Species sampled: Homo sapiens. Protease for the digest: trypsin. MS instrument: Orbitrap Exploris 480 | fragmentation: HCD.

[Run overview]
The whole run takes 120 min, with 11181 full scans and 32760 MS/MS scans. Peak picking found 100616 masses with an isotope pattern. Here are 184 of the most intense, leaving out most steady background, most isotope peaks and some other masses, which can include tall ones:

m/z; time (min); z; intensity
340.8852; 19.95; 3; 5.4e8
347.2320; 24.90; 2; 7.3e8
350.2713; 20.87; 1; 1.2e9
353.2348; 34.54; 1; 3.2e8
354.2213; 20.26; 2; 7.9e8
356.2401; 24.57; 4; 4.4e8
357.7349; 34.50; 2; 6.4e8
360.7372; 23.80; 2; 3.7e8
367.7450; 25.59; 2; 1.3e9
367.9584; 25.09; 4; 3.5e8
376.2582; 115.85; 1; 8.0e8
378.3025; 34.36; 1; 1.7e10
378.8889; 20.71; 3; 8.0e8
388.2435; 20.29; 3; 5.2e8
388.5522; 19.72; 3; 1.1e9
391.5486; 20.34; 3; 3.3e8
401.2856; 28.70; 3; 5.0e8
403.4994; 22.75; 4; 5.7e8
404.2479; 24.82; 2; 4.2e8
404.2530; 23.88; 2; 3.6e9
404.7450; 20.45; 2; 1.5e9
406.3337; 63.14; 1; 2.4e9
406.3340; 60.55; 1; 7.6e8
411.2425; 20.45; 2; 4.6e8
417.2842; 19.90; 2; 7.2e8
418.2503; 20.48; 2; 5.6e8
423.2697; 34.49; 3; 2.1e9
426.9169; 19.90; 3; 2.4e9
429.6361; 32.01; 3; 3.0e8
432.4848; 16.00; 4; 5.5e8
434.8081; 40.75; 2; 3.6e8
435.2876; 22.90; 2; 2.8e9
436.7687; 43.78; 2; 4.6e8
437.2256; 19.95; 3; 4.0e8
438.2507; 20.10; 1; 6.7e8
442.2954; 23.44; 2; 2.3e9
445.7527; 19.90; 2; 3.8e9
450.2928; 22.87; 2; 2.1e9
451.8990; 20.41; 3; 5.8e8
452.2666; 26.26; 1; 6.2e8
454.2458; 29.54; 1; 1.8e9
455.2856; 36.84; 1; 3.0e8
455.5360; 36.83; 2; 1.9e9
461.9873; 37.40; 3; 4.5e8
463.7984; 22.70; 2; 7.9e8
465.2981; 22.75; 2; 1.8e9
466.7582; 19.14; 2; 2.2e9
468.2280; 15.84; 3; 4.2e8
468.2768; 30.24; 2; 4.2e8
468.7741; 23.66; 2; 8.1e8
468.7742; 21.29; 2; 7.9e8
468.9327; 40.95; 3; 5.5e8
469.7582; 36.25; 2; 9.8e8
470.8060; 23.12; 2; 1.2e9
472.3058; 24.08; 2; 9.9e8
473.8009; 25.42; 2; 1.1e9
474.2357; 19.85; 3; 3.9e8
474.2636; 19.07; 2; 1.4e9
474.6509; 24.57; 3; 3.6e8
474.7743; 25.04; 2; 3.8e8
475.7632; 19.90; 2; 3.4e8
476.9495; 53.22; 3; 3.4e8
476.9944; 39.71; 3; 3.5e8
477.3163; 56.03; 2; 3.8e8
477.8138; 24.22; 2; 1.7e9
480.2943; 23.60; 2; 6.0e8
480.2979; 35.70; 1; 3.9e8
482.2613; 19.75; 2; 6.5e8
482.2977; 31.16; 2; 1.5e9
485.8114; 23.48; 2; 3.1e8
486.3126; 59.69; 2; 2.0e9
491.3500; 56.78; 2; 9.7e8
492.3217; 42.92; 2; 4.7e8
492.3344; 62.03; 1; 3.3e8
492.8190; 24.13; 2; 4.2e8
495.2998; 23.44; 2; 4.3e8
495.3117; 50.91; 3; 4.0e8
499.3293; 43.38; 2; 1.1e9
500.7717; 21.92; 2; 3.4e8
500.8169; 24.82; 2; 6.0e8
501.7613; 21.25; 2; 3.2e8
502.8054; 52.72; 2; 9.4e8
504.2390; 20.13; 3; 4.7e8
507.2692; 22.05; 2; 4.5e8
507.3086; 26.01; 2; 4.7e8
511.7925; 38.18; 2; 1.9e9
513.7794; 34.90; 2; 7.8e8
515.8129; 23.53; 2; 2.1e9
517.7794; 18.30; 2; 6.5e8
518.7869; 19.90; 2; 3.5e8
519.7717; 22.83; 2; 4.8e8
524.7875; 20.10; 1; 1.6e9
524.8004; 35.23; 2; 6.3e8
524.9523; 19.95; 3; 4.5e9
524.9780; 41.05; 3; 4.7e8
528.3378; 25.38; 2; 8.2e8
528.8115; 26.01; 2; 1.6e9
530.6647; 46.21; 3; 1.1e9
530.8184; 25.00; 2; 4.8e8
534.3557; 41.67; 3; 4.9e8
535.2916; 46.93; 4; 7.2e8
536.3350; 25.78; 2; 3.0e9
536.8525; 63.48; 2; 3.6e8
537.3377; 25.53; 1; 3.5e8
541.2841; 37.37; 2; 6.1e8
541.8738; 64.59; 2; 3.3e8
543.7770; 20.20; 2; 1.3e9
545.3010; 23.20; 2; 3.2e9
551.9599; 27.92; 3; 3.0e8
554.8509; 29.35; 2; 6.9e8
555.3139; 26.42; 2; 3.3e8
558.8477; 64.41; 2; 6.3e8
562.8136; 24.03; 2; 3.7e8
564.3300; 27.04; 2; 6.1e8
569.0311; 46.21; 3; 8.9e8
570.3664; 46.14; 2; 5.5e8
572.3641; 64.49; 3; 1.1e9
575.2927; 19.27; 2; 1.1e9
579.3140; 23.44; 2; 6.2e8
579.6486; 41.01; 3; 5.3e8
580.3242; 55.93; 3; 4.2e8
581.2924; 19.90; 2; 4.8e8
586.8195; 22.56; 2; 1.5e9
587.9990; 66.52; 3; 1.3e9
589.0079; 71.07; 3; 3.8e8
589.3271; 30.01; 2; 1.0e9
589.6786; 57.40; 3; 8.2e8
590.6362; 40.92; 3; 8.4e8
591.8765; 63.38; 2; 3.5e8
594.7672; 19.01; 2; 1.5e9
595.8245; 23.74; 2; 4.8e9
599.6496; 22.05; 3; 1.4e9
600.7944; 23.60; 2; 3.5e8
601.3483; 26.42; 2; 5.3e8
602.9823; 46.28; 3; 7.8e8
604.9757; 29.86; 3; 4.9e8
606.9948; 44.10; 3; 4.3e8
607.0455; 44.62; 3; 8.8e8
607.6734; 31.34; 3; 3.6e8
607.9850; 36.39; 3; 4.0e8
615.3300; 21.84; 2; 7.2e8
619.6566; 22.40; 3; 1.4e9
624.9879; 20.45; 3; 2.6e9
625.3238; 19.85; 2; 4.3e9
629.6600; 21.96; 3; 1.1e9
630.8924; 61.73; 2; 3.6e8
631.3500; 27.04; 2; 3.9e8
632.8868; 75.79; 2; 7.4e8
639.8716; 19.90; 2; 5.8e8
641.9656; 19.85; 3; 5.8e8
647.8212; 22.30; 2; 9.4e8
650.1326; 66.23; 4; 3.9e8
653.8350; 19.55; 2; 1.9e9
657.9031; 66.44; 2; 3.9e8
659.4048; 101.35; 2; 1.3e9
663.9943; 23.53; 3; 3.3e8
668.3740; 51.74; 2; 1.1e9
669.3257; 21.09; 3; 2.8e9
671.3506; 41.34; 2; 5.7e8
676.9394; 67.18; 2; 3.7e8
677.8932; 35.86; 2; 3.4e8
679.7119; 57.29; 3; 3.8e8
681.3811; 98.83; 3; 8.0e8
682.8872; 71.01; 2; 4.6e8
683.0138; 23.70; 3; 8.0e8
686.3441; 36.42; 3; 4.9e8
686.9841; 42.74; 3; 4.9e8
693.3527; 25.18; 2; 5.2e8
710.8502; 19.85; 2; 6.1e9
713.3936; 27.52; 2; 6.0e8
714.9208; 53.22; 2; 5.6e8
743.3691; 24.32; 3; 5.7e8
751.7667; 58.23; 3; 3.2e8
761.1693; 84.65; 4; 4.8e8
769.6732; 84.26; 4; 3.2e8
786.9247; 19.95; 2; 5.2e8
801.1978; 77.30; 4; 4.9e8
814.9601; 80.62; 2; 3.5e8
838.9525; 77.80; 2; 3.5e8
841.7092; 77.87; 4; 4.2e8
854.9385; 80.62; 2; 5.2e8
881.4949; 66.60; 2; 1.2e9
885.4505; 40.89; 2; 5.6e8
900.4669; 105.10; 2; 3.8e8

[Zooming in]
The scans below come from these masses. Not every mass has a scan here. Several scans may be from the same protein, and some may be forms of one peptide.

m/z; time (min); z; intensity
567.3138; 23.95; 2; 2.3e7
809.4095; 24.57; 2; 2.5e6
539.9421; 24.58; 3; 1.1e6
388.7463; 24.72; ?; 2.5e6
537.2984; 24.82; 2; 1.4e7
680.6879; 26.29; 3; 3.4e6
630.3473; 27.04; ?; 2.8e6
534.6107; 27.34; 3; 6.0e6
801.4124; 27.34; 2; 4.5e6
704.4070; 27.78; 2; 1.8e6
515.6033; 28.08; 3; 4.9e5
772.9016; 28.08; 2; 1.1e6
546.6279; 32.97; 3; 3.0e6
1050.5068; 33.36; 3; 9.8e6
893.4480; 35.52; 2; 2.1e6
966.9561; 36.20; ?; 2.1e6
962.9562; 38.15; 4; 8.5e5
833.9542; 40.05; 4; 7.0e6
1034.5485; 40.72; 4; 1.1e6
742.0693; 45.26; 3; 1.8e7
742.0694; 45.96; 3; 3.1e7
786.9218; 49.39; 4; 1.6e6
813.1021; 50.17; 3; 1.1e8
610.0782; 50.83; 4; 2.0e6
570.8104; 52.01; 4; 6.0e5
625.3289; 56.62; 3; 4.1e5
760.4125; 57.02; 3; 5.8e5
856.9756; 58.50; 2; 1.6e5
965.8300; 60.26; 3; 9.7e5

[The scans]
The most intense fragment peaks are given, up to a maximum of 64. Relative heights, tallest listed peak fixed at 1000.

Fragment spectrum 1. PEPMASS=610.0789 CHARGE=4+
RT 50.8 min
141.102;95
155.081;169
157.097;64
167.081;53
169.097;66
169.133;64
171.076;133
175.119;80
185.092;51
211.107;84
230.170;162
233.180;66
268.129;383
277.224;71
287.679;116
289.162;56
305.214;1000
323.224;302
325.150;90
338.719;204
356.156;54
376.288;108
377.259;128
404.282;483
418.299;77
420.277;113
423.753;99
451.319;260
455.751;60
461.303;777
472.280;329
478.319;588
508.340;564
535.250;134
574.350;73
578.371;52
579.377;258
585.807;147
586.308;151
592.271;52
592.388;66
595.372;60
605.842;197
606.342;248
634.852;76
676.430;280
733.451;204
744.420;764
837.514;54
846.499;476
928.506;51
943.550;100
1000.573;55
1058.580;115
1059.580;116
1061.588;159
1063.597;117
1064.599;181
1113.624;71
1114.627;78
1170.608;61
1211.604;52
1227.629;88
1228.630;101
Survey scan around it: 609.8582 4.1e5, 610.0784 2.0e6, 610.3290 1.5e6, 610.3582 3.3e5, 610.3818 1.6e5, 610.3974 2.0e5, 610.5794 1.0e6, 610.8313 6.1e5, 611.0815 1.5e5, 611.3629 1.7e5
Potential peptides:
  (+304.21)-VGP(+15.99)P(+15.99)GPSGNAGPP(+15.99)GPP(+15.99)GPAGK(+304.21) - favoured
Marked peaks: 141.102 -> internal PA-CO, 155.081 -> internal GP, 157.097 -> internal PS-CO, 167.081 -> internal PS-H2O, 169.097 -> internal PA, 171.076 -> internal GP(+15.99), 185.092 -> internal PS, 211.107 -> internal PP(+15.99), 268.129 -> internal P(+15.99)GP, 305.214 -> cleaved tag, 325.150 -> internal GPP(+15.99)G, 338.719 -> y4²⁺, 356.156 -> internal PSGN, 376.288 -> a1, 404.282 -> b1, 423.753 -> y6²⁺, 451.319 -> y1, 461.303 -> b2, 472.280 -> y7²⁺, 508.340 -> y2, 535.250 -> internal PP(+15.99)GPP(+15.99)G, 574.350 -> b3, 579.377 -> y3, 605.842 -> y10²⁺, 606.342 -> y10²⁺ 13C, 676.430 -> y4, 733.451 -> y5, 744.420 -> b5, 846.499 -> y6, 928.506 -> b7, 943.550 -> y7, 1000.573 -> y8, 1113.624 -> y9, 1114.627 -> y9 13C, 1170.608 -> b10, 1227.629 -> b11, 1228.630 -> b11 13C

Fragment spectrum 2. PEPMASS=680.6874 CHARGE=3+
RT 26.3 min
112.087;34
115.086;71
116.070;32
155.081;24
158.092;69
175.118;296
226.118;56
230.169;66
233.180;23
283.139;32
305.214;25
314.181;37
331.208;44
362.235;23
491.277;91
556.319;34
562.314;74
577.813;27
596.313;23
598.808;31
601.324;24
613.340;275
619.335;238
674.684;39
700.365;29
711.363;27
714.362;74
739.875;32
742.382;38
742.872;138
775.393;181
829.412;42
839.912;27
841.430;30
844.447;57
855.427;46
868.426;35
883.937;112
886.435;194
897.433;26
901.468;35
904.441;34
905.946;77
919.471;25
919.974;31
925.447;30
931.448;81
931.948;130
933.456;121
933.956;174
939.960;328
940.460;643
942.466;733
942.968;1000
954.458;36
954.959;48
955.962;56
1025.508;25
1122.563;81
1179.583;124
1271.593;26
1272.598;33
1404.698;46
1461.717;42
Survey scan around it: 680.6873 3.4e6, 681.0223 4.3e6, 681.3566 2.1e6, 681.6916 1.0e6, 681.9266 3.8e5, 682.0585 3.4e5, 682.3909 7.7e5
Potential peptides:
  (+304.21)-GEAGPQGPRGSEGPQGVR - secure
Marked peaks: 112.087 -> immonium R-NH3, 158.092 -> y1-NH3, 175.118 -> y1, 226.118 -> internal AGP, 283.139 -> internal GPQ, 305.214 -> cleaved tag, 314.181 -> y3-NH3, 331.208 -> y3, 362.235 -> b1, 491.277 -> b2, 556.319 -> y5, 562.314 -> b3, 577.813 -> b9²⁺, 596.313 -> y6-NH3, 598.808 -> y12²⁺, 601.324 -> b4-H2O, 613.340 -> y6, 619.335 -> b4, 674.684 -> parent-H2O³⁺, 711.363 -> y14²⁺, 714.362 -> b12²⁺, 739.875 -> y15²⁺, 742.382 -> y7, 742.872 -> b13²⁺, 775.393 -> y16²⁺, 829.412 -> y8, 839.912 -> y17²⁺, 844.447 -> b6, 855.427 -> b15²⁺, 868.426 -> y9-H2O, 883.937 -> b16²⁺, 886.435 -> y9, 901.468 -> b7, 1025.508 -> y10-NH3, 1122.563 -> y11-NH3, 1179.583 -> y12-NH3, 1404.698 -> y14-NH3, 1461.717 -> y15-NH3

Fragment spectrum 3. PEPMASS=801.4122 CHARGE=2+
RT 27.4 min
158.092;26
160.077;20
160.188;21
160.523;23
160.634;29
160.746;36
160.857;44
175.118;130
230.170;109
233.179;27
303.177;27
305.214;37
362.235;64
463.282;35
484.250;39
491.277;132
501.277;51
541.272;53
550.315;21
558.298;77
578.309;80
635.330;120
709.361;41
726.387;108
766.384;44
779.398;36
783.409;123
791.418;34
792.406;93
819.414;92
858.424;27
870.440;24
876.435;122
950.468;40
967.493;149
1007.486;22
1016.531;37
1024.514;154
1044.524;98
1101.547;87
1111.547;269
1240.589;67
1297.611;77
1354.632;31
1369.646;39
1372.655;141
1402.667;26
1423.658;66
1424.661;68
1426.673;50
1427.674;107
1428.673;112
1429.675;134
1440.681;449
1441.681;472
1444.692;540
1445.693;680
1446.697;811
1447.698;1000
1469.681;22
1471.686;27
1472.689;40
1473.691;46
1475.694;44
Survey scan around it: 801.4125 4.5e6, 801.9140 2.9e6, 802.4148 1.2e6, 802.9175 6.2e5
Potential peptides:
  (+304.21)-GESGPSGPAGPTGAR - secure
Marked peaks: 158.092 -> y1-NH3, 175.118 -> y1, 303.177 -> y3, 305.214 -> cleaved tag, 362.235 -> b1, 463.282 -> a2, 484.250 -> y11²⁺, 491.277 -> b2, 501.277 -> y5, 541.272 -> y6-NH3, 550.315 -> a3, 558.298 -> y6, 578.309 -> b3, 635.330 -> b4, 709.361 -> y8-NH3, 726.387 -> y8, 766.384 -> y9-NH3, 783.409 -> y9, 791.418 -> a6, 792.406 -> parent-H2O²⁺, 819.414 -> b6, 858.424 -> b7-H2O, 870.440 -> y10, 876.435 -> b7, 950.468 -> y11-NH3, 967.493 -> y11, 1007.486 -> y12-NH3, 1016.531 -> a9, 1024.514 -> y12, 1044.524 -> b9, 1101.547 -> b10, 1111.547 -> y13, 1240.589 -> y14

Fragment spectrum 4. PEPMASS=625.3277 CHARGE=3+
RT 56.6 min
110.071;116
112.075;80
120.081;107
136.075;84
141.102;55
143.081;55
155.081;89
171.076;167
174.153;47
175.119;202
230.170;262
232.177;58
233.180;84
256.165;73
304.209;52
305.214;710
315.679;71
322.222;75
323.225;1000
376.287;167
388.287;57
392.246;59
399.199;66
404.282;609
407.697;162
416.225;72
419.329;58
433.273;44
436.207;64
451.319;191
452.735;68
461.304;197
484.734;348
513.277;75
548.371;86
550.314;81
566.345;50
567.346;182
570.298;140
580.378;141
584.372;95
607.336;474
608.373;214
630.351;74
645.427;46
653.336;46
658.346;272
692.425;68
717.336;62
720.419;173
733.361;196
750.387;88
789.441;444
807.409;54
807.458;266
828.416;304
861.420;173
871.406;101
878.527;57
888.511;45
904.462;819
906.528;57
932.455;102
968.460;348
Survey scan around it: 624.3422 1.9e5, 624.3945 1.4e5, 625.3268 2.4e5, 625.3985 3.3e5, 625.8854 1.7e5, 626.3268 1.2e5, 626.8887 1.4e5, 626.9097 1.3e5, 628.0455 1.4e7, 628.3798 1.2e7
Potential peptides:
  (+304.21)-STGGISVPGPM(+15.99)GPSGPR - secure
Marked peaks: 175.119 -> y1, 305.214 -> cleaved tag, 392.246 -> b1, 399.199 -> y4-NH3, 407.697 -> y8²⁺, 416.225 -> y4, 436.207 -> y9²⁺, 452.735 -> y10-CH4SO²⁺, 484.734 -> y10²⁺, 513.277 -> y5, 550.314 -> b3, 570.298 -> y6, 607.336 -> b4, 653.336 -> y7-CH4SO, 692.425 -> a5, 717.336 -> y7, 720.419 -> b5, 733.361 -> y16-NH3²⁺, 750.387 -> y8-CH4SO, 789.441 -> b6-H2O, 807.409 -> y9-CH4SO, 807.458 -> b6, 871.406 -> y9, 878.527 -> a7, 888.511 -> b7-H2O, 904.462 -> y10-CH4SO, 906.528 -> b7, 968.460 -> y10

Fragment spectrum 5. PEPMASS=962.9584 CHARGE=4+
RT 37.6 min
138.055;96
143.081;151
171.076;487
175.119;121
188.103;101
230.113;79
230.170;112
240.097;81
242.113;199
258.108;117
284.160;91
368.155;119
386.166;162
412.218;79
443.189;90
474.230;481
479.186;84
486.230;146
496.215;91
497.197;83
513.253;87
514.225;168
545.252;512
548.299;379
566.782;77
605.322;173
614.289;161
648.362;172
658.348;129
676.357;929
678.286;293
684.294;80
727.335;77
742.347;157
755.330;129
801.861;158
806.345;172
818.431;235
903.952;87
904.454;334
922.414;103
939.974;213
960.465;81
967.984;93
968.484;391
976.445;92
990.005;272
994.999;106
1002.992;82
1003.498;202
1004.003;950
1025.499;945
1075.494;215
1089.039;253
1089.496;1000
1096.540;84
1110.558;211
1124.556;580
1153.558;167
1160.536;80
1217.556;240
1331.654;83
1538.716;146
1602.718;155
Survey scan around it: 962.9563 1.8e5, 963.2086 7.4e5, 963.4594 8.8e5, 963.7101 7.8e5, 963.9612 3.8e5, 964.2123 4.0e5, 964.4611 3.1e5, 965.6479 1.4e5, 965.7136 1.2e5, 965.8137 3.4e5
Potential peptides:
  (+304.21)-GANGAP(+15.99)GNDGAK(+304.21)GDAGAP(+15.99)GAP(+15.99)GSQGAP(+15.99)GLQGM(+15.99)P(+15.99)GER - outside chance
Marked peaks: 175.119 -> y1, 240.097 -> internal P(+15.99)GS-H2O, 242.113 -> internal GAP(+15.99), 258.108 -> internal P(+15.99)GS, 284.160 -> internal P(+15.99)GL, 386.166 -> internal P(+15.99)GSQ, 412.218 -> internal P(+15.99)GLQ, 443.189 -> internal P(+15.99)GSQG, 474.230 -> y4, 513.253 -> y10-CH4SO²⁺, 514.225 -> internal P(+15.99)GSQGA, 545.252 -> y10²⁺, 614.289 -> y6-CH4SO, 658.348 -> b5-NH3, 678.286 -> y6, 742.347 -> y7-CH4SO, 801.861 -> y16²⁺, 806.345 -> y7, 922.414 -> y19²⁺, 967.984 -> b16²⁺, 976.445 -> y9, 994.999 -> b17-NH3²⁺, 1025.499 -> y10-CH4SO, 1089.496 -> y10, 1096.540 -> y11-CH4SO, 1153.558 -> y12-CH4SO, 1160.536 -> y11, 1217.556 -> y12, 1538.716 -> y16-CH4SO, 1602.718 -> y16

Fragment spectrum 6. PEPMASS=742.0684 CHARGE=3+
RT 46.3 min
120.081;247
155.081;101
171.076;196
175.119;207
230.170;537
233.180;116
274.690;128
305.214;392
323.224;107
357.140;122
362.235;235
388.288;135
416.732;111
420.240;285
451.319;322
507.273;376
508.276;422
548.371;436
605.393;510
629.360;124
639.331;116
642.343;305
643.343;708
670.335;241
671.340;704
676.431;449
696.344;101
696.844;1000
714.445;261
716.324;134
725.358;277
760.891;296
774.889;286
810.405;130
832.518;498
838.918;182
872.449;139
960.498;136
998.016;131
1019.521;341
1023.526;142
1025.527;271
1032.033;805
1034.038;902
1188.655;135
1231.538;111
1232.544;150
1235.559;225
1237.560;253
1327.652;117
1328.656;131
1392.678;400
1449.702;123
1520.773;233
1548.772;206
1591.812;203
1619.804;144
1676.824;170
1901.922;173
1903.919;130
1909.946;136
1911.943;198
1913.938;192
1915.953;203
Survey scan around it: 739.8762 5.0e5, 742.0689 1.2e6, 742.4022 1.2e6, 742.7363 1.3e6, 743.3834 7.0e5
Potential peptides:
  (+304.21)-GGP(+15.99)GSRGFP(+15.99)GADGVAGPK(+304.21) - favoured
Marked peaks: 120.081 -> immonium F, 274.690 -> y2²⁺, 305.214 -> cleaved tag, 357.140 -> internal P(+15.99)GAD, 362.235 -> b1, 416.732 -> b6²⁺, 451.319 -> y1, 548.371 -> y2, 605.393 -> y3, 639.331 -> b11²⁺, 676.431 -> y4, 696.844 -> b12²⁺, 725.358 -> b13²⁺, 774.889 -> b14²⁺, 810.405 -> b15²⁺, 832.518 -> y6, 838.918 -> b16²⁺, 872.449 -> b7-NH3, 1019.521 -> b8-NH3, 1188.655 -> y10, 1392.678 -> b12, 1449.702 -> b13, 1520.773 -> a14, 1548.772 -> b14, 1591.812 -> a15, 1619.804 -> b15, 1676.824 -> b16

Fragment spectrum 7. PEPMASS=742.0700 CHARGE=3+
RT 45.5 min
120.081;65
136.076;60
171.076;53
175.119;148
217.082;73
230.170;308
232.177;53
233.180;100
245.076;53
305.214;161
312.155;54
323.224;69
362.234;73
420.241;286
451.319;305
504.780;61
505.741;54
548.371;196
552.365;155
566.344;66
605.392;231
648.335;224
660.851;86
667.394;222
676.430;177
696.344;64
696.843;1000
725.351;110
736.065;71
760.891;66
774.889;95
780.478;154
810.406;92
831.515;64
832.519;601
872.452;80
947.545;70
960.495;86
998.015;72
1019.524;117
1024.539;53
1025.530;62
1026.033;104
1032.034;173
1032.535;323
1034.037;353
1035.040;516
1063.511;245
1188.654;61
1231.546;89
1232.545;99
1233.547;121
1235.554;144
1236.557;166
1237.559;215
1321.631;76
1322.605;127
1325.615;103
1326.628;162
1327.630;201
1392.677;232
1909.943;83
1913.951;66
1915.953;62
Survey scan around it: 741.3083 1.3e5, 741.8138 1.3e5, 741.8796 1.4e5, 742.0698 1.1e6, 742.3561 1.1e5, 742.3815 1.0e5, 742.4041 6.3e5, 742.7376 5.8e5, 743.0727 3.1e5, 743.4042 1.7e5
Potential peptides:
  (+304.21)-GGP(+15.99)GSRGFP(+15.99)GADGVAGPK(+304.21) - favoured
Marked peaks: 120.081 -> immonium F, 305.214 -> cleaved tag, 362.234 -> b1, 451.319 -> y1, 548.371 -> y2, 605.392 -> y3, 676.430 -> y4, 696.843 -> b12²⁺, 725.351 -> b13²⁺, 736.065 -> parent-H2O³⁺, 774.889 -> b14²⁺, 810.406 -> b15²⁺, 832.519 -> y6, 872.452 -> b7-NH3, 947.545 -> y7, 1019.524 -> b8-NH3, 1188.654 -> y10, 1392.677 -> b12

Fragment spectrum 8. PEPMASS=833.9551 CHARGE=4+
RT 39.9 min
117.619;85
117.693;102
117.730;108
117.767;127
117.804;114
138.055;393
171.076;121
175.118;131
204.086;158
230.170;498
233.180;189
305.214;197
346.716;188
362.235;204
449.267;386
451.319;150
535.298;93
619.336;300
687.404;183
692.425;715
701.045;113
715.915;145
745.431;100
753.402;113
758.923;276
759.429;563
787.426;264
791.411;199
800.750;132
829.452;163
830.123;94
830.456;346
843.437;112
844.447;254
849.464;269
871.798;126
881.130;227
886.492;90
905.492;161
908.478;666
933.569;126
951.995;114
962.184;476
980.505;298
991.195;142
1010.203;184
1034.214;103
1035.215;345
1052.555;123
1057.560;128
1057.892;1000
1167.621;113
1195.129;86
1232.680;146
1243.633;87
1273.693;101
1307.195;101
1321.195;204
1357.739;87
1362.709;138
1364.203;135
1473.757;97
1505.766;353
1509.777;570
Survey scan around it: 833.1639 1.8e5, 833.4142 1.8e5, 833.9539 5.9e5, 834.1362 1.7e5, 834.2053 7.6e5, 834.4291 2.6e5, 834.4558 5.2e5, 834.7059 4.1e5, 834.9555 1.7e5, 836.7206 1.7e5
Potential peptides:
  (+304.21)-GSP(+15.99)GPAGPK(+304.21)GSP(+15.99)GEAGRP(+15.99)GEAGLP(+15.99)GAK(+304.21) - favoured
Marked peaks: 171.076 -> internal P(+15.99)G, 305.214 -> cleaved tag, 346.716 -> y4²⁺, 362.235 -> b1, 449.267 -> b2, 451.319 -> y1, 619.336 -> b4, 687.404 -> b9²⁺, 692.425 -> y4, 701.045 -> b17³⁺, 715.915 -> b10²⁺, 758.923 -> y13²⁺, 759.429 -> b11²⁺, 787.426 -> b6, 800.750 -> b20³⁺, 829.452 -> parent-H2O⁴⁺, 830.456 -> y20³⁺, 843.437 -> b22³⁺, 844.447 -> b7, 849.464 -> y21³⁺, 881.130 -> b23³⁺, 905.492 -> y23³⁺, 908.478 -> y16²⁺, 933.569 -> y7, 951.995 -> y17²⁺, 962.184 -> y25³⁺, 980.505 -> y18²⁺, 991.195 -> y26³⁺, 1232.680 -> y10, 1273.693 -> y21²⁺, 1321.195 -> b23²⁺, 1357.739 -> y23²⁺

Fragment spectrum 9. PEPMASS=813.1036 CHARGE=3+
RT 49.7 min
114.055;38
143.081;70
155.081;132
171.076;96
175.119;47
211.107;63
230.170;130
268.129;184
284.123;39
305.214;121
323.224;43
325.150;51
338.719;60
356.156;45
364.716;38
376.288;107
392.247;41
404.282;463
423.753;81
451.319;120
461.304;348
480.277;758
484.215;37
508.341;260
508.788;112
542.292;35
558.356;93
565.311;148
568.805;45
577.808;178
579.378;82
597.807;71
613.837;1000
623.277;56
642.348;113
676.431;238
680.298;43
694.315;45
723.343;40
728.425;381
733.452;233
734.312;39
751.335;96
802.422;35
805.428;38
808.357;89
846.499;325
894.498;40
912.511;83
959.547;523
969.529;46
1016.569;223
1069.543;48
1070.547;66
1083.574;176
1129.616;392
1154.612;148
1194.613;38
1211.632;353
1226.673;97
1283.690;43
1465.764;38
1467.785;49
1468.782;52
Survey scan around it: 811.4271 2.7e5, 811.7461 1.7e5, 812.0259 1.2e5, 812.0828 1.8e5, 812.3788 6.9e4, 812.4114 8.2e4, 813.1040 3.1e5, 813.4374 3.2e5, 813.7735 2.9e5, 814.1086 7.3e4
Potential peptides:
  (+304.21)-VGPP(+15.99)GPSGNAGPP(+15.99)GP(+15.99)P(+15.99)GPAGK(+304.21) - favoured
Marked peaks: 143.081 -> internal P(+15.99)G-CO, 155.081 -> internal GP, 171.076 -> internal P(+15.99)G, 211.107 -> internal PP(+15.99), 268.129 -> internal GPP(+15.99), 284.123 -> internal P(+15.99)GP(+15.99), 305.214 -> cleaved tag, 325.150 -> internal GPP(+15.99)G, 338.719 -> y4²⁺, 356.156 -> internal PSGN, 376.288 -> a1, 404.282 -> b1, 423.753 -> y6²⁺, 451.319 -> y1, 461.304 -> b2, 480.277 -> y7²⁺, 484.215 -> internal PSGNAG, 508.341 -> y2, 508.788 -> y8²⁺, 558.356 -> b3, 565.311 -> y9²⁺, 579.378 -> y3, 613.837 -> y10²⁺, 642.348 -> y11²⁺, 676.431 -> y4, 728.425 -> b5, 733.452 -> y5, 846.499 -> y6, 894.498 -> b7-H2O, 912.511 -> b7, 959.547 -> y7, 969.529 -> b8, 1016.569 -> y8, 1083.574 -> b9, 1129.616 -> y9, 1154.612 -> b10, 1194.613 -> b11-NH3, 1211.632 -> b11, 1226.673 -> y10, 1283.690 -> y11, 1468.782 -> y13

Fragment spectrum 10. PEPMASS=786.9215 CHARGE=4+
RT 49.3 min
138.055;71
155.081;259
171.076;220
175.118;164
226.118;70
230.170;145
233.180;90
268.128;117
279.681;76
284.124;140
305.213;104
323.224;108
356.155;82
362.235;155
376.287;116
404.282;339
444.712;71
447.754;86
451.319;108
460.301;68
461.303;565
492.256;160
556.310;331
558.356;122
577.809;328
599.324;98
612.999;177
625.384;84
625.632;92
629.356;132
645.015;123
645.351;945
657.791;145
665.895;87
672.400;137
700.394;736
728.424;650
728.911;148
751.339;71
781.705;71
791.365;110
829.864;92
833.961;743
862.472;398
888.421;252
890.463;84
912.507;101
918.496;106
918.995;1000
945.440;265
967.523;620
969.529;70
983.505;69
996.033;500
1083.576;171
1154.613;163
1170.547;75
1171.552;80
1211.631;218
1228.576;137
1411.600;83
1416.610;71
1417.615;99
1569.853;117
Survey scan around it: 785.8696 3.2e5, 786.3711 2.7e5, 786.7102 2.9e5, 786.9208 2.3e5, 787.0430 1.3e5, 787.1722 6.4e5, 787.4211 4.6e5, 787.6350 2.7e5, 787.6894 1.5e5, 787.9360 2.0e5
Potential peptides:
  (+304.21)-VGPP(+15.99)GPSGNAGP(+15.99)P(+15.99)GP(+15.99)P(+15.99)GP(+15.99)AGK(+304.21)EGGK(+304.21) - uncertain
Marked peaks: 268.128 -> internal GPP(+15.99), 284.124 -> internal GP(+15.99)P(+15.99), 305.213 -> cleaved tag, 356.155 -> internal PSGN, 376.287 -> a1, 404.282 -> b1, 451.319 -> y1, 461.303 -> b2, 558.356 -> b3, 645.351 -> y14³⁺, 728.424 -> b5, 912.507 -> b7, 967.523 -> y14²⁺, 969.529 -> b8, 996.033 -> y15²⁺, 1083.576 -> b9, 1154.613 -> b10, 1211.631 -> b11

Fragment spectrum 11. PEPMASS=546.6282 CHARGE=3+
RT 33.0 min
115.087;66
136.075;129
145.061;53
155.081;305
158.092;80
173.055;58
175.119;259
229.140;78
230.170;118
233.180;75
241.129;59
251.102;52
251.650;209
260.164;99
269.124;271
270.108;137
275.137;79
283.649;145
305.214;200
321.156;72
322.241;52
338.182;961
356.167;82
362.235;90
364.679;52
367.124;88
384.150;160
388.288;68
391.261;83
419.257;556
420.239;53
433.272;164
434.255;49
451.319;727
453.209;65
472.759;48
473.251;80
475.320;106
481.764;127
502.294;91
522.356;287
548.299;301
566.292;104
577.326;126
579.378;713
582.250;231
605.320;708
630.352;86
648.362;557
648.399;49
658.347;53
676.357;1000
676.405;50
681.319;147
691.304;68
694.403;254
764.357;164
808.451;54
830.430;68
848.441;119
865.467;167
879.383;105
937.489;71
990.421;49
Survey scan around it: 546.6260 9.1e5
Potential peptides:
  (+304.21)-GAN(+0.98)GAPGNDGAK(+304.21) - secure
Marked peaks: 145.061 -> internal N(+0.98)G-CO, 155.081 -> internal PG, 173.055 -> internal N(+0.98)G, 269.124 -> internal PGN, 305.214 -> cleaved tag, 362.235 -> b1, 384.150 -> internal PGND, 433.272 -> b2, 451.319 -> y1, 472.759 -> y7-H2O²⁺, 473.251 -> y7-NH3²⁺, 481.764 -> y7²⁺, 522.356 -> y2, 548.299 -> b3, 577.326 -> a4, 579.378 -> y3, 605.320 -> b4, 648.362 -> a5, 658.347 -> b5-H2O, 676.357 -> b5, 694.403 -> y4, 808.451 -> y5, 830.430 -> b7, 848.441 -> y6-NH3, 865.467 -> y6

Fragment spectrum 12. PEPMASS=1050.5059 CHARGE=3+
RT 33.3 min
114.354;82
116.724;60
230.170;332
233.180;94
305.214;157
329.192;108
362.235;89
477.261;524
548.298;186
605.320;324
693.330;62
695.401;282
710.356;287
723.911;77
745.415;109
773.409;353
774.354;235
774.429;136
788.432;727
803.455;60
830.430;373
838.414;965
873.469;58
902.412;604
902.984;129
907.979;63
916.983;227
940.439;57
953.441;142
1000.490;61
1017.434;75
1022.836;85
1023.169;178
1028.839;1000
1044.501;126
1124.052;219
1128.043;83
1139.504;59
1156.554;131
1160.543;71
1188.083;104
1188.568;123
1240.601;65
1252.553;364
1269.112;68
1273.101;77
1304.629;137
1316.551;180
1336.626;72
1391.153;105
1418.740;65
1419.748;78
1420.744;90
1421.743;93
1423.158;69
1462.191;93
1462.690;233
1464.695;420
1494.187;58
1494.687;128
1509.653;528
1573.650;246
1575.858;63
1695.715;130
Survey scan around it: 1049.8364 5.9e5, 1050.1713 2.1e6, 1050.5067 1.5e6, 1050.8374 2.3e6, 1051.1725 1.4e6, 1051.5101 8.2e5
Potential peptides: not identified

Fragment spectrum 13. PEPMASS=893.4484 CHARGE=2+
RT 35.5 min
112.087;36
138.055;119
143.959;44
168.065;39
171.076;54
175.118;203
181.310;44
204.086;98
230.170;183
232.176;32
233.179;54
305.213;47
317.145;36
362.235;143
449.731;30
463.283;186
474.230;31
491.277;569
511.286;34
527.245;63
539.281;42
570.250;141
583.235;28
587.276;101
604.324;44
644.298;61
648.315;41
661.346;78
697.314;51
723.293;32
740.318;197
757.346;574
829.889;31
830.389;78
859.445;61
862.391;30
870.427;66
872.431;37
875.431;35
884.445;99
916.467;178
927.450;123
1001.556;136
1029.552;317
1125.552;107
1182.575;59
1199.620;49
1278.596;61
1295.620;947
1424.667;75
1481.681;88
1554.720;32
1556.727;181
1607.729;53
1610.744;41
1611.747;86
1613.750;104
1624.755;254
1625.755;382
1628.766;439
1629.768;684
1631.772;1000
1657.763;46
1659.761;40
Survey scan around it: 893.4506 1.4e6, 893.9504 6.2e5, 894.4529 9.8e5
Potential peptides:
  (+304.21)-GEP(+15.99)GPTGLP(+15.99)GP(+15.99)P(+15.99)GER - favoured
Marked peaks: 112.087 -> immonium R-NH3, 171.076 -> internal P(+15.99)G, 175.118 -> y1, 305.213 -> cleaved tag, 362.235 -> b1, 463.283 -> a2, 474.230 -> y4, 491.277 -> b2, 539.281 -> internal P(+15.99)GPTGL, 570.250 -> y5-NH3, 583.235 -> internal P(+15.99)GP(+15.99)P(+15.99)GE, 587.276 -> y5, 604.324 -> b3, 644.298 -> y6, 648.315 -> y13²⁺, 661.346 -> b4, 740.318 -> y7-NH3, 757.346 -> y7, 859.445 -> b6, 870.427 -> y8, 884.445 -> parent-H2O²⁺, 916.467 -> b7, 927.450 -> y9, 1001.556 -> a8, 1029.552 -> b8, 1125.552 -> y11, 1182.575 -> y12, 1199.620 -> b10, 1278.596 -> y13-NH3, 1295.620 -> y13, 1424.667 -> y14

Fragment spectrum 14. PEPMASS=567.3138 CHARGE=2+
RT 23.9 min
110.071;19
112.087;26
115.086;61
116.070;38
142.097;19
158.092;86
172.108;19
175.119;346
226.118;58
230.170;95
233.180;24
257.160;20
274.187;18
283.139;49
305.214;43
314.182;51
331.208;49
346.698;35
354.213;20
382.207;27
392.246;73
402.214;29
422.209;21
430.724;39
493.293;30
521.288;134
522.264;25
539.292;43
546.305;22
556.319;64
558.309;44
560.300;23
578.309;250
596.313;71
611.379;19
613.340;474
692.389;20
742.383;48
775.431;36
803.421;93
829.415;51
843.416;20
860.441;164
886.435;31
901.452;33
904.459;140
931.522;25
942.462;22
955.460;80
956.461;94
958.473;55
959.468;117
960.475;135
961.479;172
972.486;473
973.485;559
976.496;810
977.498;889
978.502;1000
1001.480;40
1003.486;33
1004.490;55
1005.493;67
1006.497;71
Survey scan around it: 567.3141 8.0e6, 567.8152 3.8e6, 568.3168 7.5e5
Against scan 2, this peptide measures about 906.43 Da lighter. Recurring here: that scan's y1, y3, y5, y6 and y7.
Potential peptides:
  (+304.21)-SEGPQGVR - secure
Marked peaks: 112.087 -> immonium R-NH3, 158.092 -> y1-NH3, 175.119 -> y1, 257.160 -> y2-NH3, 274.187 -> y2, 283.139 -> internal GPQ, 305.214 -> cleaved tag, 314.182 -> y3-NH3, 331.208 -> y3, 382.207 -> internal PQGV, 392.246 -> b1, 493.293 -> a2, 521.288 -> b2, 539.292 -> y5-NH3, 556.319 -> y5, 558.309 -> parent-H2O²⁺, 560.300 -> b3-H2O, 578.309 -> b3, 596.313 -> y6-NH3, 613.340 -> y6, 742.383 -> y7, 775.431 -> a5, 803.421 -> b5, 843.416 -> b6-NH3, 860.441 -> b6

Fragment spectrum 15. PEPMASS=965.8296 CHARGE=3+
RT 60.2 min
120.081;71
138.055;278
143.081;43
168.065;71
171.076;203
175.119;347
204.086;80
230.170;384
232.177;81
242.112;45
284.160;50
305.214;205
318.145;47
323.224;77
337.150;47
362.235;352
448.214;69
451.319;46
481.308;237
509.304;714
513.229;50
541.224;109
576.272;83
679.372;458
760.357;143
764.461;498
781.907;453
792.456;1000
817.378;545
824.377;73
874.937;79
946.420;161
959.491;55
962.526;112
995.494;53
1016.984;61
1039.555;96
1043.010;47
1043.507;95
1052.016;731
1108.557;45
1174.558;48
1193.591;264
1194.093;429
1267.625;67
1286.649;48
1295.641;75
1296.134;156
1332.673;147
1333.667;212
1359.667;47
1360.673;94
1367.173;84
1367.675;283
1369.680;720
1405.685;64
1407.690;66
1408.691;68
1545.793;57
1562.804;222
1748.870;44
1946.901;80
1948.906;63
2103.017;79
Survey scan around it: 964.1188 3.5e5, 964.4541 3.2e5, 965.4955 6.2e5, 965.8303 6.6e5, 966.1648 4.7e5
Potential peptides:
  (+304.21)-GFP(+15.99)GLP(+15.99)GP(+15.99)SGEP(+15.99)GK(+304.21)QGPSGASGER - outside chance
Marked peaks: 120.081 -> immonium F, 143.081 -> internal P(+15.99)G-CO, 171.076 -> internal P(+15.99)G, 175.119 -> y1, 242.112 -> internal GPS, 284.160 -> internal P(+15.99)GL, 305.214 -> cleaved tag, 318.145 -> internal FP(+15.99)G, 362.235 -> b1, 448.214 -> y4, 481.308 -> a2, 509.304 -> b2, 576.272 -> y6, 679.372 -> b4, 760.357 -> y8, 764.461 -> a5, 792.456 -> b5, 817.378 -> y9, 962.526 -> b7, 1043.507 -> y19-H2O²⁺, 1194.093 -> y22²⁺, 1267.625 -> y23²⁺

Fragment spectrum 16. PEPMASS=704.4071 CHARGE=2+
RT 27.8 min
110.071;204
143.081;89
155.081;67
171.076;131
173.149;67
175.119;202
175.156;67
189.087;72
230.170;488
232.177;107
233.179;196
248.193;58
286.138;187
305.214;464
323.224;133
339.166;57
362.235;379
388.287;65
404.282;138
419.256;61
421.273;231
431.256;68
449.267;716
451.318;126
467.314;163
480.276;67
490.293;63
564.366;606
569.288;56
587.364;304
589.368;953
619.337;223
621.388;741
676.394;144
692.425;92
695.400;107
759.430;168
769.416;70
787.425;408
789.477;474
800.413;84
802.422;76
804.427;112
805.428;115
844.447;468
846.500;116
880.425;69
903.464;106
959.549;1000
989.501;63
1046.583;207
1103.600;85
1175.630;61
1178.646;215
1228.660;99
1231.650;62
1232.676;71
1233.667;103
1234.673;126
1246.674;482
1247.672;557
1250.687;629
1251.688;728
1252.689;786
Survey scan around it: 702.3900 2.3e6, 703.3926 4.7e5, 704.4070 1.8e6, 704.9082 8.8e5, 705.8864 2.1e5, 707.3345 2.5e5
Potential peptides:
  (+304.21)-GSP(+15.99)GPAGP(+15.99)K(+304.21) - probable
Marked peaks: 305.214 -> cleaved tag, 339.166 -> internal P(+15.99)GPA, 362.235 -> b1, 421.273 -> a2, 431.256 -> b2-H2O, 449.267 -> b2, 451.318 -> y1, 480.276 -> y7²⁺, 564.366 -> y2, 619.337 -> b4, 621.388 -> y3, 692.425 -> y4, 695.400 -> parent-H2O²⁺, 759.430 -> a6, 769.416 -> b6-H2O, 787.425 -> b6, 789.477 -> y5, 844.447 -> b7, 846.500 -> y6, 959.549 -> y7, 1046.583 -> y8

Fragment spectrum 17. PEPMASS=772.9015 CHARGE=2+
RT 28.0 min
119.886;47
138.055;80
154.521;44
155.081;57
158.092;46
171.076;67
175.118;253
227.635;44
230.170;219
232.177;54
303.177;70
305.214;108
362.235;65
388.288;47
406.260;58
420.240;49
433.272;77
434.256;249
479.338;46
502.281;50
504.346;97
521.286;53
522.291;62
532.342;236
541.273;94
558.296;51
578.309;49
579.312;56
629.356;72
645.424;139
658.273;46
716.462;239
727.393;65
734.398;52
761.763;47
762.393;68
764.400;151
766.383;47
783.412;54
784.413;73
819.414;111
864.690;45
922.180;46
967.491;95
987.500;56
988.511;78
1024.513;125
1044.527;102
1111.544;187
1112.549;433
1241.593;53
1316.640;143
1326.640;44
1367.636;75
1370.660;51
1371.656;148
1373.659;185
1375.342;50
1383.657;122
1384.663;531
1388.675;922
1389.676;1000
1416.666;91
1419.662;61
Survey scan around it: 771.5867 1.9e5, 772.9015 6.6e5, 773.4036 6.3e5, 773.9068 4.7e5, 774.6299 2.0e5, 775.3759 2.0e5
Compared with scan 3, the neutral mass is about 57.02 Da lighter. Shared peaks include that scan's y1, y3, y6, y9, y11, y12 and y13. Shifted by that mass: scan 3's b2 to 434.256 (b1 here), b3 to 521.286 (b2 here), b4 to 578.309 (b3 here), b6 to 762.393 (b5 here), b7 to 819.414 (b6 here).
Potential peptides:
  (+304.21)-ESGPSGPAGPTGAR - secure
Marked peaks: 158.092 -> y1-NH3, 175.118 -> y1, 303.177 -> y3, 305.214 -> cleaved tag, 406.260 -> a1, 434.256 -> b1, 521.286 -> b2, 541.273 -> y6-NH3, 558.296 -> y6, 578.309 -> b3, 734.398 -> a5, 762.393 -> b5, 766.383 -> y9-NH3, 783.412 -> y9, 819.414 -> b6, 967.491 -> y11, 987.500 -> b8, 1024.513 -> y12, 1044.527 -> b9, 1111.544 -> y13

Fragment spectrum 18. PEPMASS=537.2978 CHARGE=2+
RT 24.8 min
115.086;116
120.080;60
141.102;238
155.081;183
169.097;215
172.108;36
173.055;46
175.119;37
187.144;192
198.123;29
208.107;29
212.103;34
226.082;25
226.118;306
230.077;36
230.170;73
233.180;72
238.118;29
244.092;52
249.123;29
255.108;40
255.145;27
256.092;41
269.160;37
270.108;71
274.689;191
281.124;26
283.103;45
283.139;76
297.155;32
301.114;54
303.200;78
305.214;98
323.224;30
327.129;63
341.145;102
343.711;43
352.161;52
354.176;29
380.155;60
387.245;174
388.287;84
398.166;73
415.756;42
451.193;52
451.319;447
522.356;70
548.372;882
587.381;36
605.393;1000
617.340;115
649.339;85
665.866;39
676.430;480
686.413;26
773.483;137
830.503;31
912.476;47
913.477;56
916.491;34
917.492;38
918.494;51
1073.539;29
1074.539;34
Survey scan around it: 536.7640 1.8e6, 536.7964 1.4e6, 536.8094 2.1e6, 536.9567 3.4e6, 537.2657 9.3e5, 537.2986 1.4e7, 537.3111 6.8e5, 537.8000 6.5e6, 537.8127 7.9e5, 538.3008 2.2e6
Potential peptides:
  GDAGPAGPK(+304.21) - secure
Marked peaks: 141.102 -> internal PA-CO, 155.081 -> internal GP, 169.097 -> internal PA, 173.055 -> b2, 226.082 -> b3-H2O, 226.118 -> internal AGP, 244.092 -> b3, 283.103 -> b4-H2O, 283.139 -> internal GPAG, 297.155 -> internal AGPA, 301.114 -> b4, 305.214 -> cleaved tag, 341.145 -> internal DAGP, 380.155 -> b5-H2O, 387.245 -> y5²⁺, 398.166 -> b5, 415.756 -> y6²⁺, 451.193 -> b6-H2O, 451.319 -> y1, 548.372 -> y2, 587.381 -> y3-H2O, 605.393 -> y3, 676.430 -> y4, 773.483 -> y5, 830.503 -> y6

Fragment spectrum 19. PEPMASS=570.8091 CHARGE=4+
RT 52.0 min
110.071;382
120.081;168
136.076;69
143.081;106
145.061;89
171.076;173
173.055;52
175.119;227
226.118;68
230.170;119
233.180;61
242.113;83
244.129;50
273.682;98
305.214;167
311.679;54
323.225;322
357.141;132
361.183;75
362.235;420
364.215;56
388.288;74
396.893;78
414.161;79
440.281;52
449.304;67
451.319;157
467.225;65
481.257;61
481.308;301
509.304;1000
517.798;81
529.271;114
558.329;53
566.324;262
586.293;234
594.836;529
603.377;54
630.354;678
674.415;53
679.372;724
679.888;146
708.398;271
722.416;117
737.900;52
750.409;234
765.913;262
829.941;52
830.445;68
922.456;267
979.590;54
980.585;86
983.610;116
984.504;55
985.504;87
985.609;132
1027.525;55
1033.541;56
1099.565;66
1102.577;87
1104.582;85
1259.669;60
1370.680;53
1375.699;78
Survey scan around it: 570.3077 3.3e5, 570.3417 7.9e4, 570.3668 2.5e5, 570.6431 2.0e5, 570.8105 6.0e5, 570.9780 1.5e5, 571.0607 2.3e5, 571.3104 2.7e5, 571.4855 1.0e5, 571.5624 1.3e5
Potential peptides:
  (+304.21)-GFP(+15.99)GADGVAGP(+15.99)K(+304.21)GPAGER - favoured
Marked peaks: 120.081 -> immonium F, 143.081 -> internal P(+15.99)G-CO, 145.061 -> internal DG-CO, 171.076 -> internal P(+15.99)G, 173.055 -> internal DG, 175.119 -> y1, 226.118 -> internal GPA, 242.113 -> internal P(+15.99)GA, 305.214 -> cleaved tag, 357.141 -> internal P(+15.99)GAD, 361.183 -> y3, 362.235 -> b1, 396.893 -> y9³⁺, 414.161 -> internal P(+15.99)GADG, 481.308 -> a2, 509.304 -> b2, 529.271 -> y5, 566.324 -> y8²⁺, 586.293 -> y6, 594.836 -> y9²⁺, 603.377 -> internal GP(+15.99)K(+304.21), 630.354 -> y10²⁺, 674.415 -> internal AGP(+15.99)K(+304.21), 679.372 -> b4, 679.888 -> y11²⁺, 708.398 -> y12²⁺, 722.416 -> a5, 750.409 -> b5, 765.913 -> y13²⁺, 829.941 -> y15²⁺, 830.445 -> y15²⁺ 13C, 922.456 -> b7

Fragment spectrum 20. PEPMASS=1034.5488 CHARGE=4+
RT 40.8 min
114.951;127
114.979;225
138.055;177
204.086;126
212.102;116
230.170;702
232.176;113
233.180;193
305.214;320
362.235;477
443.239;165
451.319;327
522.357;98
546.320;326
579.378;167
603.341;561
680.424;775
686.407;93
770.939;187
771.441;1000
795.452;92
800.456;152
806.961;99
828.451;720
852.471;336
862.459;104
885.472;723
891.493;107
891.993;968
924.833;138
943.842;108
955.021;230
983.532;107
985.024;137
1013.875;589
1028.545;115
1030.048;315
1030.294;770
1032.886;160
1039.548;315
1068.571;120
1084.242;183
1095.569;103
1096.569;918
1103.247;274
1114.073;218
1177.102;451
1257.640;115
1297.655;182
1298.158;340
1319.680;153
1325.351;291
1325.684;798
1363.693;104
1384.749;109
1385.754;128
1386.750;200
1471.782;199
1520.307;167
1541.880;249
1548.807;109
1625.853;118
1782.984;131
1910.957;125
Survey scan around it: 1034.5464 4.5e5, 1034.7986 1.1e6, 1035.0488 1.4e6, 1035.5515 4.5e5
Potential peptides:
  (+304.21)-GPSGPQGPGGPP(+15.99)GP(+15.99)K(+304.21)GNSGEP(+15.99)GAP(+15.99)GSK(+304.21)GDTGAK(+304.21) - favoured
Marked peaks: 212.102 -> internal GPG, 305.214 -> cleaved tag, 362.235 -> b1, 451.319 -> y1, 522.357 -> y2, 546.320 -> b3, 579.378 -> y3, 603.341 -> b4, 680.424 -> y4, 686.407 -> y8²⁺, 771.441 -> y10²⁺, 795.452 -> y5, 800.456 -> a6, 806.961 -> y11²⁺, 828.451 -> b6, 852.471 -> y6, 862.459 -> internal P(+15.99)GSK(+304.21)GD, 885.472 -> b7, 891.993 -> y13²⁺, 924.833 -> y20³⁺, 943.842 -> y21³⁺, 955.021 -> b15²⁺, 983.532 -> b16²⁺, 985.024 -> y15²⁺, 1013.875 -> y23³⁺, 1028.545 -> y16²⁺, 1030.048 -> parent-H2O⁴⁺, 1030.294 -> parent-NH3⁴⁺, 1032.886 -> y24³⁺, 1039.548 -> b9, 1068.571 -> a10, 1084.242 -> y26³⁺, 1096.569 -> b10, 1103.247 -> y27³⁺, 1114.073 -> y18²⁺, 1177.102 -> b20²⁺, 1297.655 -> b23²⁺, 1298.158 -> b23²⁺ 13C, 1363.693 -> b13, 1386.750 -> y20²⁺, 1471.782 -> y22²⁺, 1520.307 -> y23²⁺, 1541.880 -> y10, 1548.807 -> y24²⁺, 1625.853 -> y26²⁺, 1782.984 -> y13

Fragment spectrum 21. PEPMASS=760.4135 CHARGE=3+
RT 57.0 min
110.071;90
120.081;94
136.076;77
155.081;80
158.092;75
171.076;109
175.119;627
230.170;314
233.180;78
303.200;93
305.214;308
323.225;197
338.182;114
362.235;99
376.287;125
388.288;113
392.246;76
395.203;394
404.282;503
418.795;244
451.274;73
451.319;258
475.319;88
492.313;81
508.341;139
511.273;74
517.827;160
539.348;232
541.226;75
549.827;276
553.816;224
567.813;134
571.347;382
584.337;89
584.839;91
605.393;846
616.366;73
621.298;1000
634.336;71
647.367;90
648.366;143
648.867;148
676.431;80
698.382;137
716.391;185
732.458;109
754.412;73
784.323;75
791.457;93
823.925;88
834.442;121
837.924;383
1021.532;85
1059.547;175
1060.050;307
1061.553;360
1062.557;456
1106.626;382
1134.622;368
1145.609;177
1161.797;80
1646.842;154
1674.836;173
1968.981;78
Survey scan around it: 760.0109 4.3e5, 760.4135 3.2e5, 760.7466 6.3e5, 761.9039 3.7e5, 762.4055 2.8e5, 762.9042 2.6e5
Potential peptides:
  (+304.21)-GERGFP(+15.99)GLP(+15.99)GPSGEPGK(+304.21) - favoured
Marked peaks: 120.081 -> immonium F, 303.200 -> y3²⁺, 305.214 -> cleaved tag, 362.235 -> b1, 451.319 -> y1, 508.341 -> y2, 511.273 -> b7²⁺, 541.226 -> internal P(+15.99)GPSGE, 567.813 -> b8²⁺, 605.393 -> y3, 754.412 -> parent-H2O³⁺, 791.457 -> y5, 834.442 -> b5-NH3, 837.924 -> b14²⁺, 1021.532 -> b7, 1106.626 -> a8, 1134.622 -> b8, 1145.609 -> y9, 1646.842 -> a14, 1674.836 -> b14

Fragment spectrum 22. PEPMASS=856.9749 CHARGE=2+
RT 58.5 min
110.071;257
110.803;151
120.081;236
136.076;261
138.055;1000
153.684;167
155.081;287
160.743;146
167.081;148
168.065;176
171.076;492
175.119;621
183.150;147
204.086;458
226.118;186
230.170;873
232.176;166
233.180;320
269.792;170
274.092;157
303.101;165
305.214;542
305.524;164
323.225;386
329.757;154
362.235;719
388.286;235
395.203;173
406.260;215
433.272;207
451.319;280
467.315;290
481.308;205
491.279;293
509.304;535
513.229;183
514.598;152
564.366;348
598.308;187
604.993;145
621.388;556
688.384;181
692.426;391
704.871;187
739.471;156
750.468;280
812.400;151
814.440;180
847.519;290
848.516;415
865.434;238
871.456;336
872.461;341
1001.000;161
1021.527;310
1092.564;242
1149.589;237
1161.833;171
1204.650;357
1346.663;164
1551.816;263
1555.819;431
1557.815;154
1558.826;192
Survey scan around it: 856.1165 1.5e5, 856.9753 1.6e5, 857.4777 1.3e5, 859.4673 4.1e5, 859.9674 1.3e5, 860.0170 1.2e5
Potential peptides:
  (+304.21)-GFP(+15.99)GADGVAGP(+15.99)K(+304.21) - favoured
Marked peaks: 120.081 -> immonium F, 305.214 -> cleaved tag, 362.235 -> b1, 451.319 -> y1, 481.308 -> a2, 509.304 -> b2, 513.229 -> internal P(+15.99)GADGV, 564.366 -> y2, 621.388 -> y3, 692.426 -> y4, 848.516 -> y6, 865.434 -> b6, 1021.527 -> b8, 1092.564 -> b9, 1149.589 -> b10, 1204.650 -> y10

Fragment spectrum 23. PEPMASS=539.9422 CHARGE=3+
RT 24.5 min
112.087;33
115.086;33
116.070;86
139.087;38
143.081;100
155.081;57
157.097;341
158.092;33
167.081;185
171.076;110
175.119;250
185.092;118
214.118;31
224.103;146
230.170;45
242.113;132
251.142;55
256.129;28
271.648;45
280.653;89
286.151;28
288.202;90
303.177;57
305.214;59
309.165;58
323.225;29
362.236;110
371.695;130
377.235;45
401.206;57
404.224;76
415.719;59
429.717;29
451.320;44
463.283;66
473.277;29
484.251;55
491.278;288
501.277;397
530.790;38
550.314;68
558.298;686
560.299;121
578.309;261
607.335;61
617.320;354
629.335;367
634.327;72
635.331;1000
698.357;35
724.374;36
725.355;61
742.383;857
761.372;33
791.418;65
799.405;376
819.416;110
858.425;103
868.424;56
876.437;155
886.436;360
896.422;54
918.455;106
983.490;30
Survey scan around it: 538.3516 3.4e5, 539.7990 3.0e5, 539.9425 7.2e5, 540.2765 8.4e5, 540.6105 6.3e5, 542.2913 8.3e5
Against scan 3, this peptide measures about 15.99 Da heavier. Recurring here: that scan's b3, b4, b6, b7, y1, y3, y5 and y6. Moved by the same mass: that scan's y8 to 742.383, y9 to 799.405, y10 to 886.436, y11 to 983.490.
Potential peptides:
  (+304.21)-GESGPSGP(+15.99)AGPTGAR - probable
Marked peaks: 112.087 -> immonium R-NH3, 143.081 -> internal GP(+15.99)-CO, 155.081 -> internal GP, 157.097 -> internal PS-CO, 158.092 -> y1-NH3, 167.081 -> internal PS-H2O, 171.076 -> internal GP(+15.99), 175.119 -> y1, 185.092 -> internal PS, 224.103 -> internal SGP-H2O, 242.113 -> internal SGP, 251.142 -> y5²⁺, 256.129 -> internal GPT, 286.151 -> y3-NH3, 303.177 -> y3, 305.214 -> cleaved tag, 362.236 -> b1, 371.695 -> y8²⁺, 404.224 -> y4, 463.283 -> a2, 484.251 -> y5-NH3, 491.278 -> b2, 501.277 -> y5, 550.314 -> a3, 558.298 -> y6, 560.299 -> b3-H2O, 578.309 -> b3, 607.335 -> a4, 617.320 -> b4-H2O, 629.335 -> y7, 635.331 -> b4, 724.374 -> y8-H2O, 725.355 -> y8-NH3, 742.383 -> y8, 791.418 -> a6, 799.405 -> y9, 819.416 -> b6, 858.425 -> b7-H2O, 868.424 -> y10-H2O, 876.437 -> b7, 886.436 -> y10, 983.490 -> y11

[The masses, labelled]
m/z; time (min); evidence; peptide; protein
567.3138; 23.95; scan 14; (+304.21)-SEGPQGVR; COL1A1
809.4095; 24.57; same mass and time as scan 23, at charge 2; (+304.21)-GESGPSGP(+15.99)AGPTGAR; COL1A1
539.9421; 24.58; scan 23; (+304.21)-GESGPSGP(+15.99)AGPTGAR; COL1A1
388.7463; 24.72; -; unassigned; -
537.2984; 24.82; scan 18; GDAGPAGPK(+304.21); COL1A1
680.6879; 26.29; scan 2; (+304.21)-GEAGPQGPRGSEGPQGVR; COL1A1
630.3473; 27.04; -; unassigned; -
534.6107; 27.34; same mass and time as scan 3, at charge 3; (+304.21)-GESGPSGPAGPTGAR; COL1A1
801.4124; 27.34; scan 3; (+304.21)-GESGPSGPAGPTGAR; COL1A1
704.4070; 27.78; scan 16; (+304.21)-GSP(+15.99)GPAGP(+15.99)K(+304.21); COL1A1
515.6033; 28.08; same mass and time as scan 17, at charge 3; (+304.21)-ESGPSGPAGPTGAR; COL1A1
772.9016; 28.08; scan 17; (+304.21)-ESGPSGPAGPTGAR; COL1A1
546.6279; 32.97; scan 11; (+304.21)-GAN(+0.98)GAPGNDGAK(+304.21); COL1A1
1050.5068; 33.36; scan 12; unassigned; -
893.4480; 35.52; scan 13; (+304.21)-GEP(+15.99)GPTGLP(+15.99)GP(+15.99)P(+15.99)GER (uncertain); COL1A1, if the peptide is right
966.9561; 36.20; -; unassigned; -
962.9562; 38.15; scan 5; (+304.21)-GANGAP(+15.99)GNDGAK(+304.21)GDAGAP(+15.99)GAP(+15.99)GSQGAP(+15.99)GLQGM(+15.99)P(+15.99)GER (only a guess); COL1A1, if the peptide is right
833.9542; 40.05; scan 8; (+304.21)-GSP(+15.99)GPAGPK(+304.21)GSP(+15.99)GEAGRP(+15.99)GEAGLP(+15.99)GAK(+304.21) (uncertain); COL1A1, if the peptide is right
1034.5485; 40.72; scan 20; (+304.21)-GPSGPQGPGGPP(+15.99)GP(+15.99)K(+304.21)GNSGEP(+15.99)GAP(+15.99)GSK(+304.21)GDTGAK(+304.21) (uncertain); COL1A1, if the peptide is right
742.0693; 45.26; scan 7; (+304.21)-GGP(+15.99)GSRGFP(+15.99)GADGVAGPK(+304.21) (uncertain); COL1A1, if the peptide is right
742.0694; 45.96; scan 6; (+304.21)-GGP(+15.99)GSRGFP(+15.99)GADGVAGPK(+304.21) (uncertain); COL1A1, if the peptide is right
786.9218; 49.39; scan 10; (+304.21)-VGPP(+15.99)GPSGNAGP(+15.99)P(+15.99)GP(+15.99)P(+15.99)GP(+15.99)AGK(+304.21)EGGK(+304.21) (only a guess); COL1A1, if the peptide is right
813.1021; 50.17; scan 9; (+304.21)-VGPP(+15.99)GPSGNAGPP(+15.99)GP(+15.99)P(+15.99)GPAGK(+304.21) (uncertain); COL1A1, if the peptide is right
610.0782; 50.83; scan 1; (+304.21)-VGP(+15.99)P(+15.99)GPSGNAGPP(+15.99)GPP(+15.99)GPAGK(+304.21) (uncertain); COL1A1, if the peptide is right
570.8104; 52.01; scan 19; (+304.21)-GFP(+15.99)GADGVAGP(+15.99)K(+304.21)GPAGER (uncertain); COL1A1, if the peptide is right
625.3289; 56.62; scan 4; (+304.21)-STGGISVPGPM(+15.99)GPSGPR; COL1A1
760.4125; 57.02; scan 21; (+304.21)-GERGFP(+15.99)GLP(+15.99)GPSGEPGK(+304.21) (uncertain); COL1A1 (or a close relative), if the peptide is right
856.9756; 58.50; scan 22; (+304.21)-GFP(+15.99)GADGVAGP(+15.99)K(+304.21) (uncertain); COL1A1, if the peptide is right
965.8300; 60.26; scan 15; (+304.21)-GFP(+15.99)GLP(+15.99)GP(+15.99)SGEP(+15.99)GK(+304.21)QGPSGASGER (only a guess); COL1A1, if the peptide is right

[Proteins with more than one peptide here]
- Scans 2, 3, 4, 11, 14, 16, 17, 18 and 23: 8 peptides of Collagen alpha-1(I) chain (COL1A1, P02452). These scans cover residues 171-187, 278-286, 353-370, 512-520, 698-709 and 782-796 of its 1464 residues. Scans 1, 5, 6, 7, 8, 9, 10, 13, 15, 19, 20, 21 and 22 may belong here too.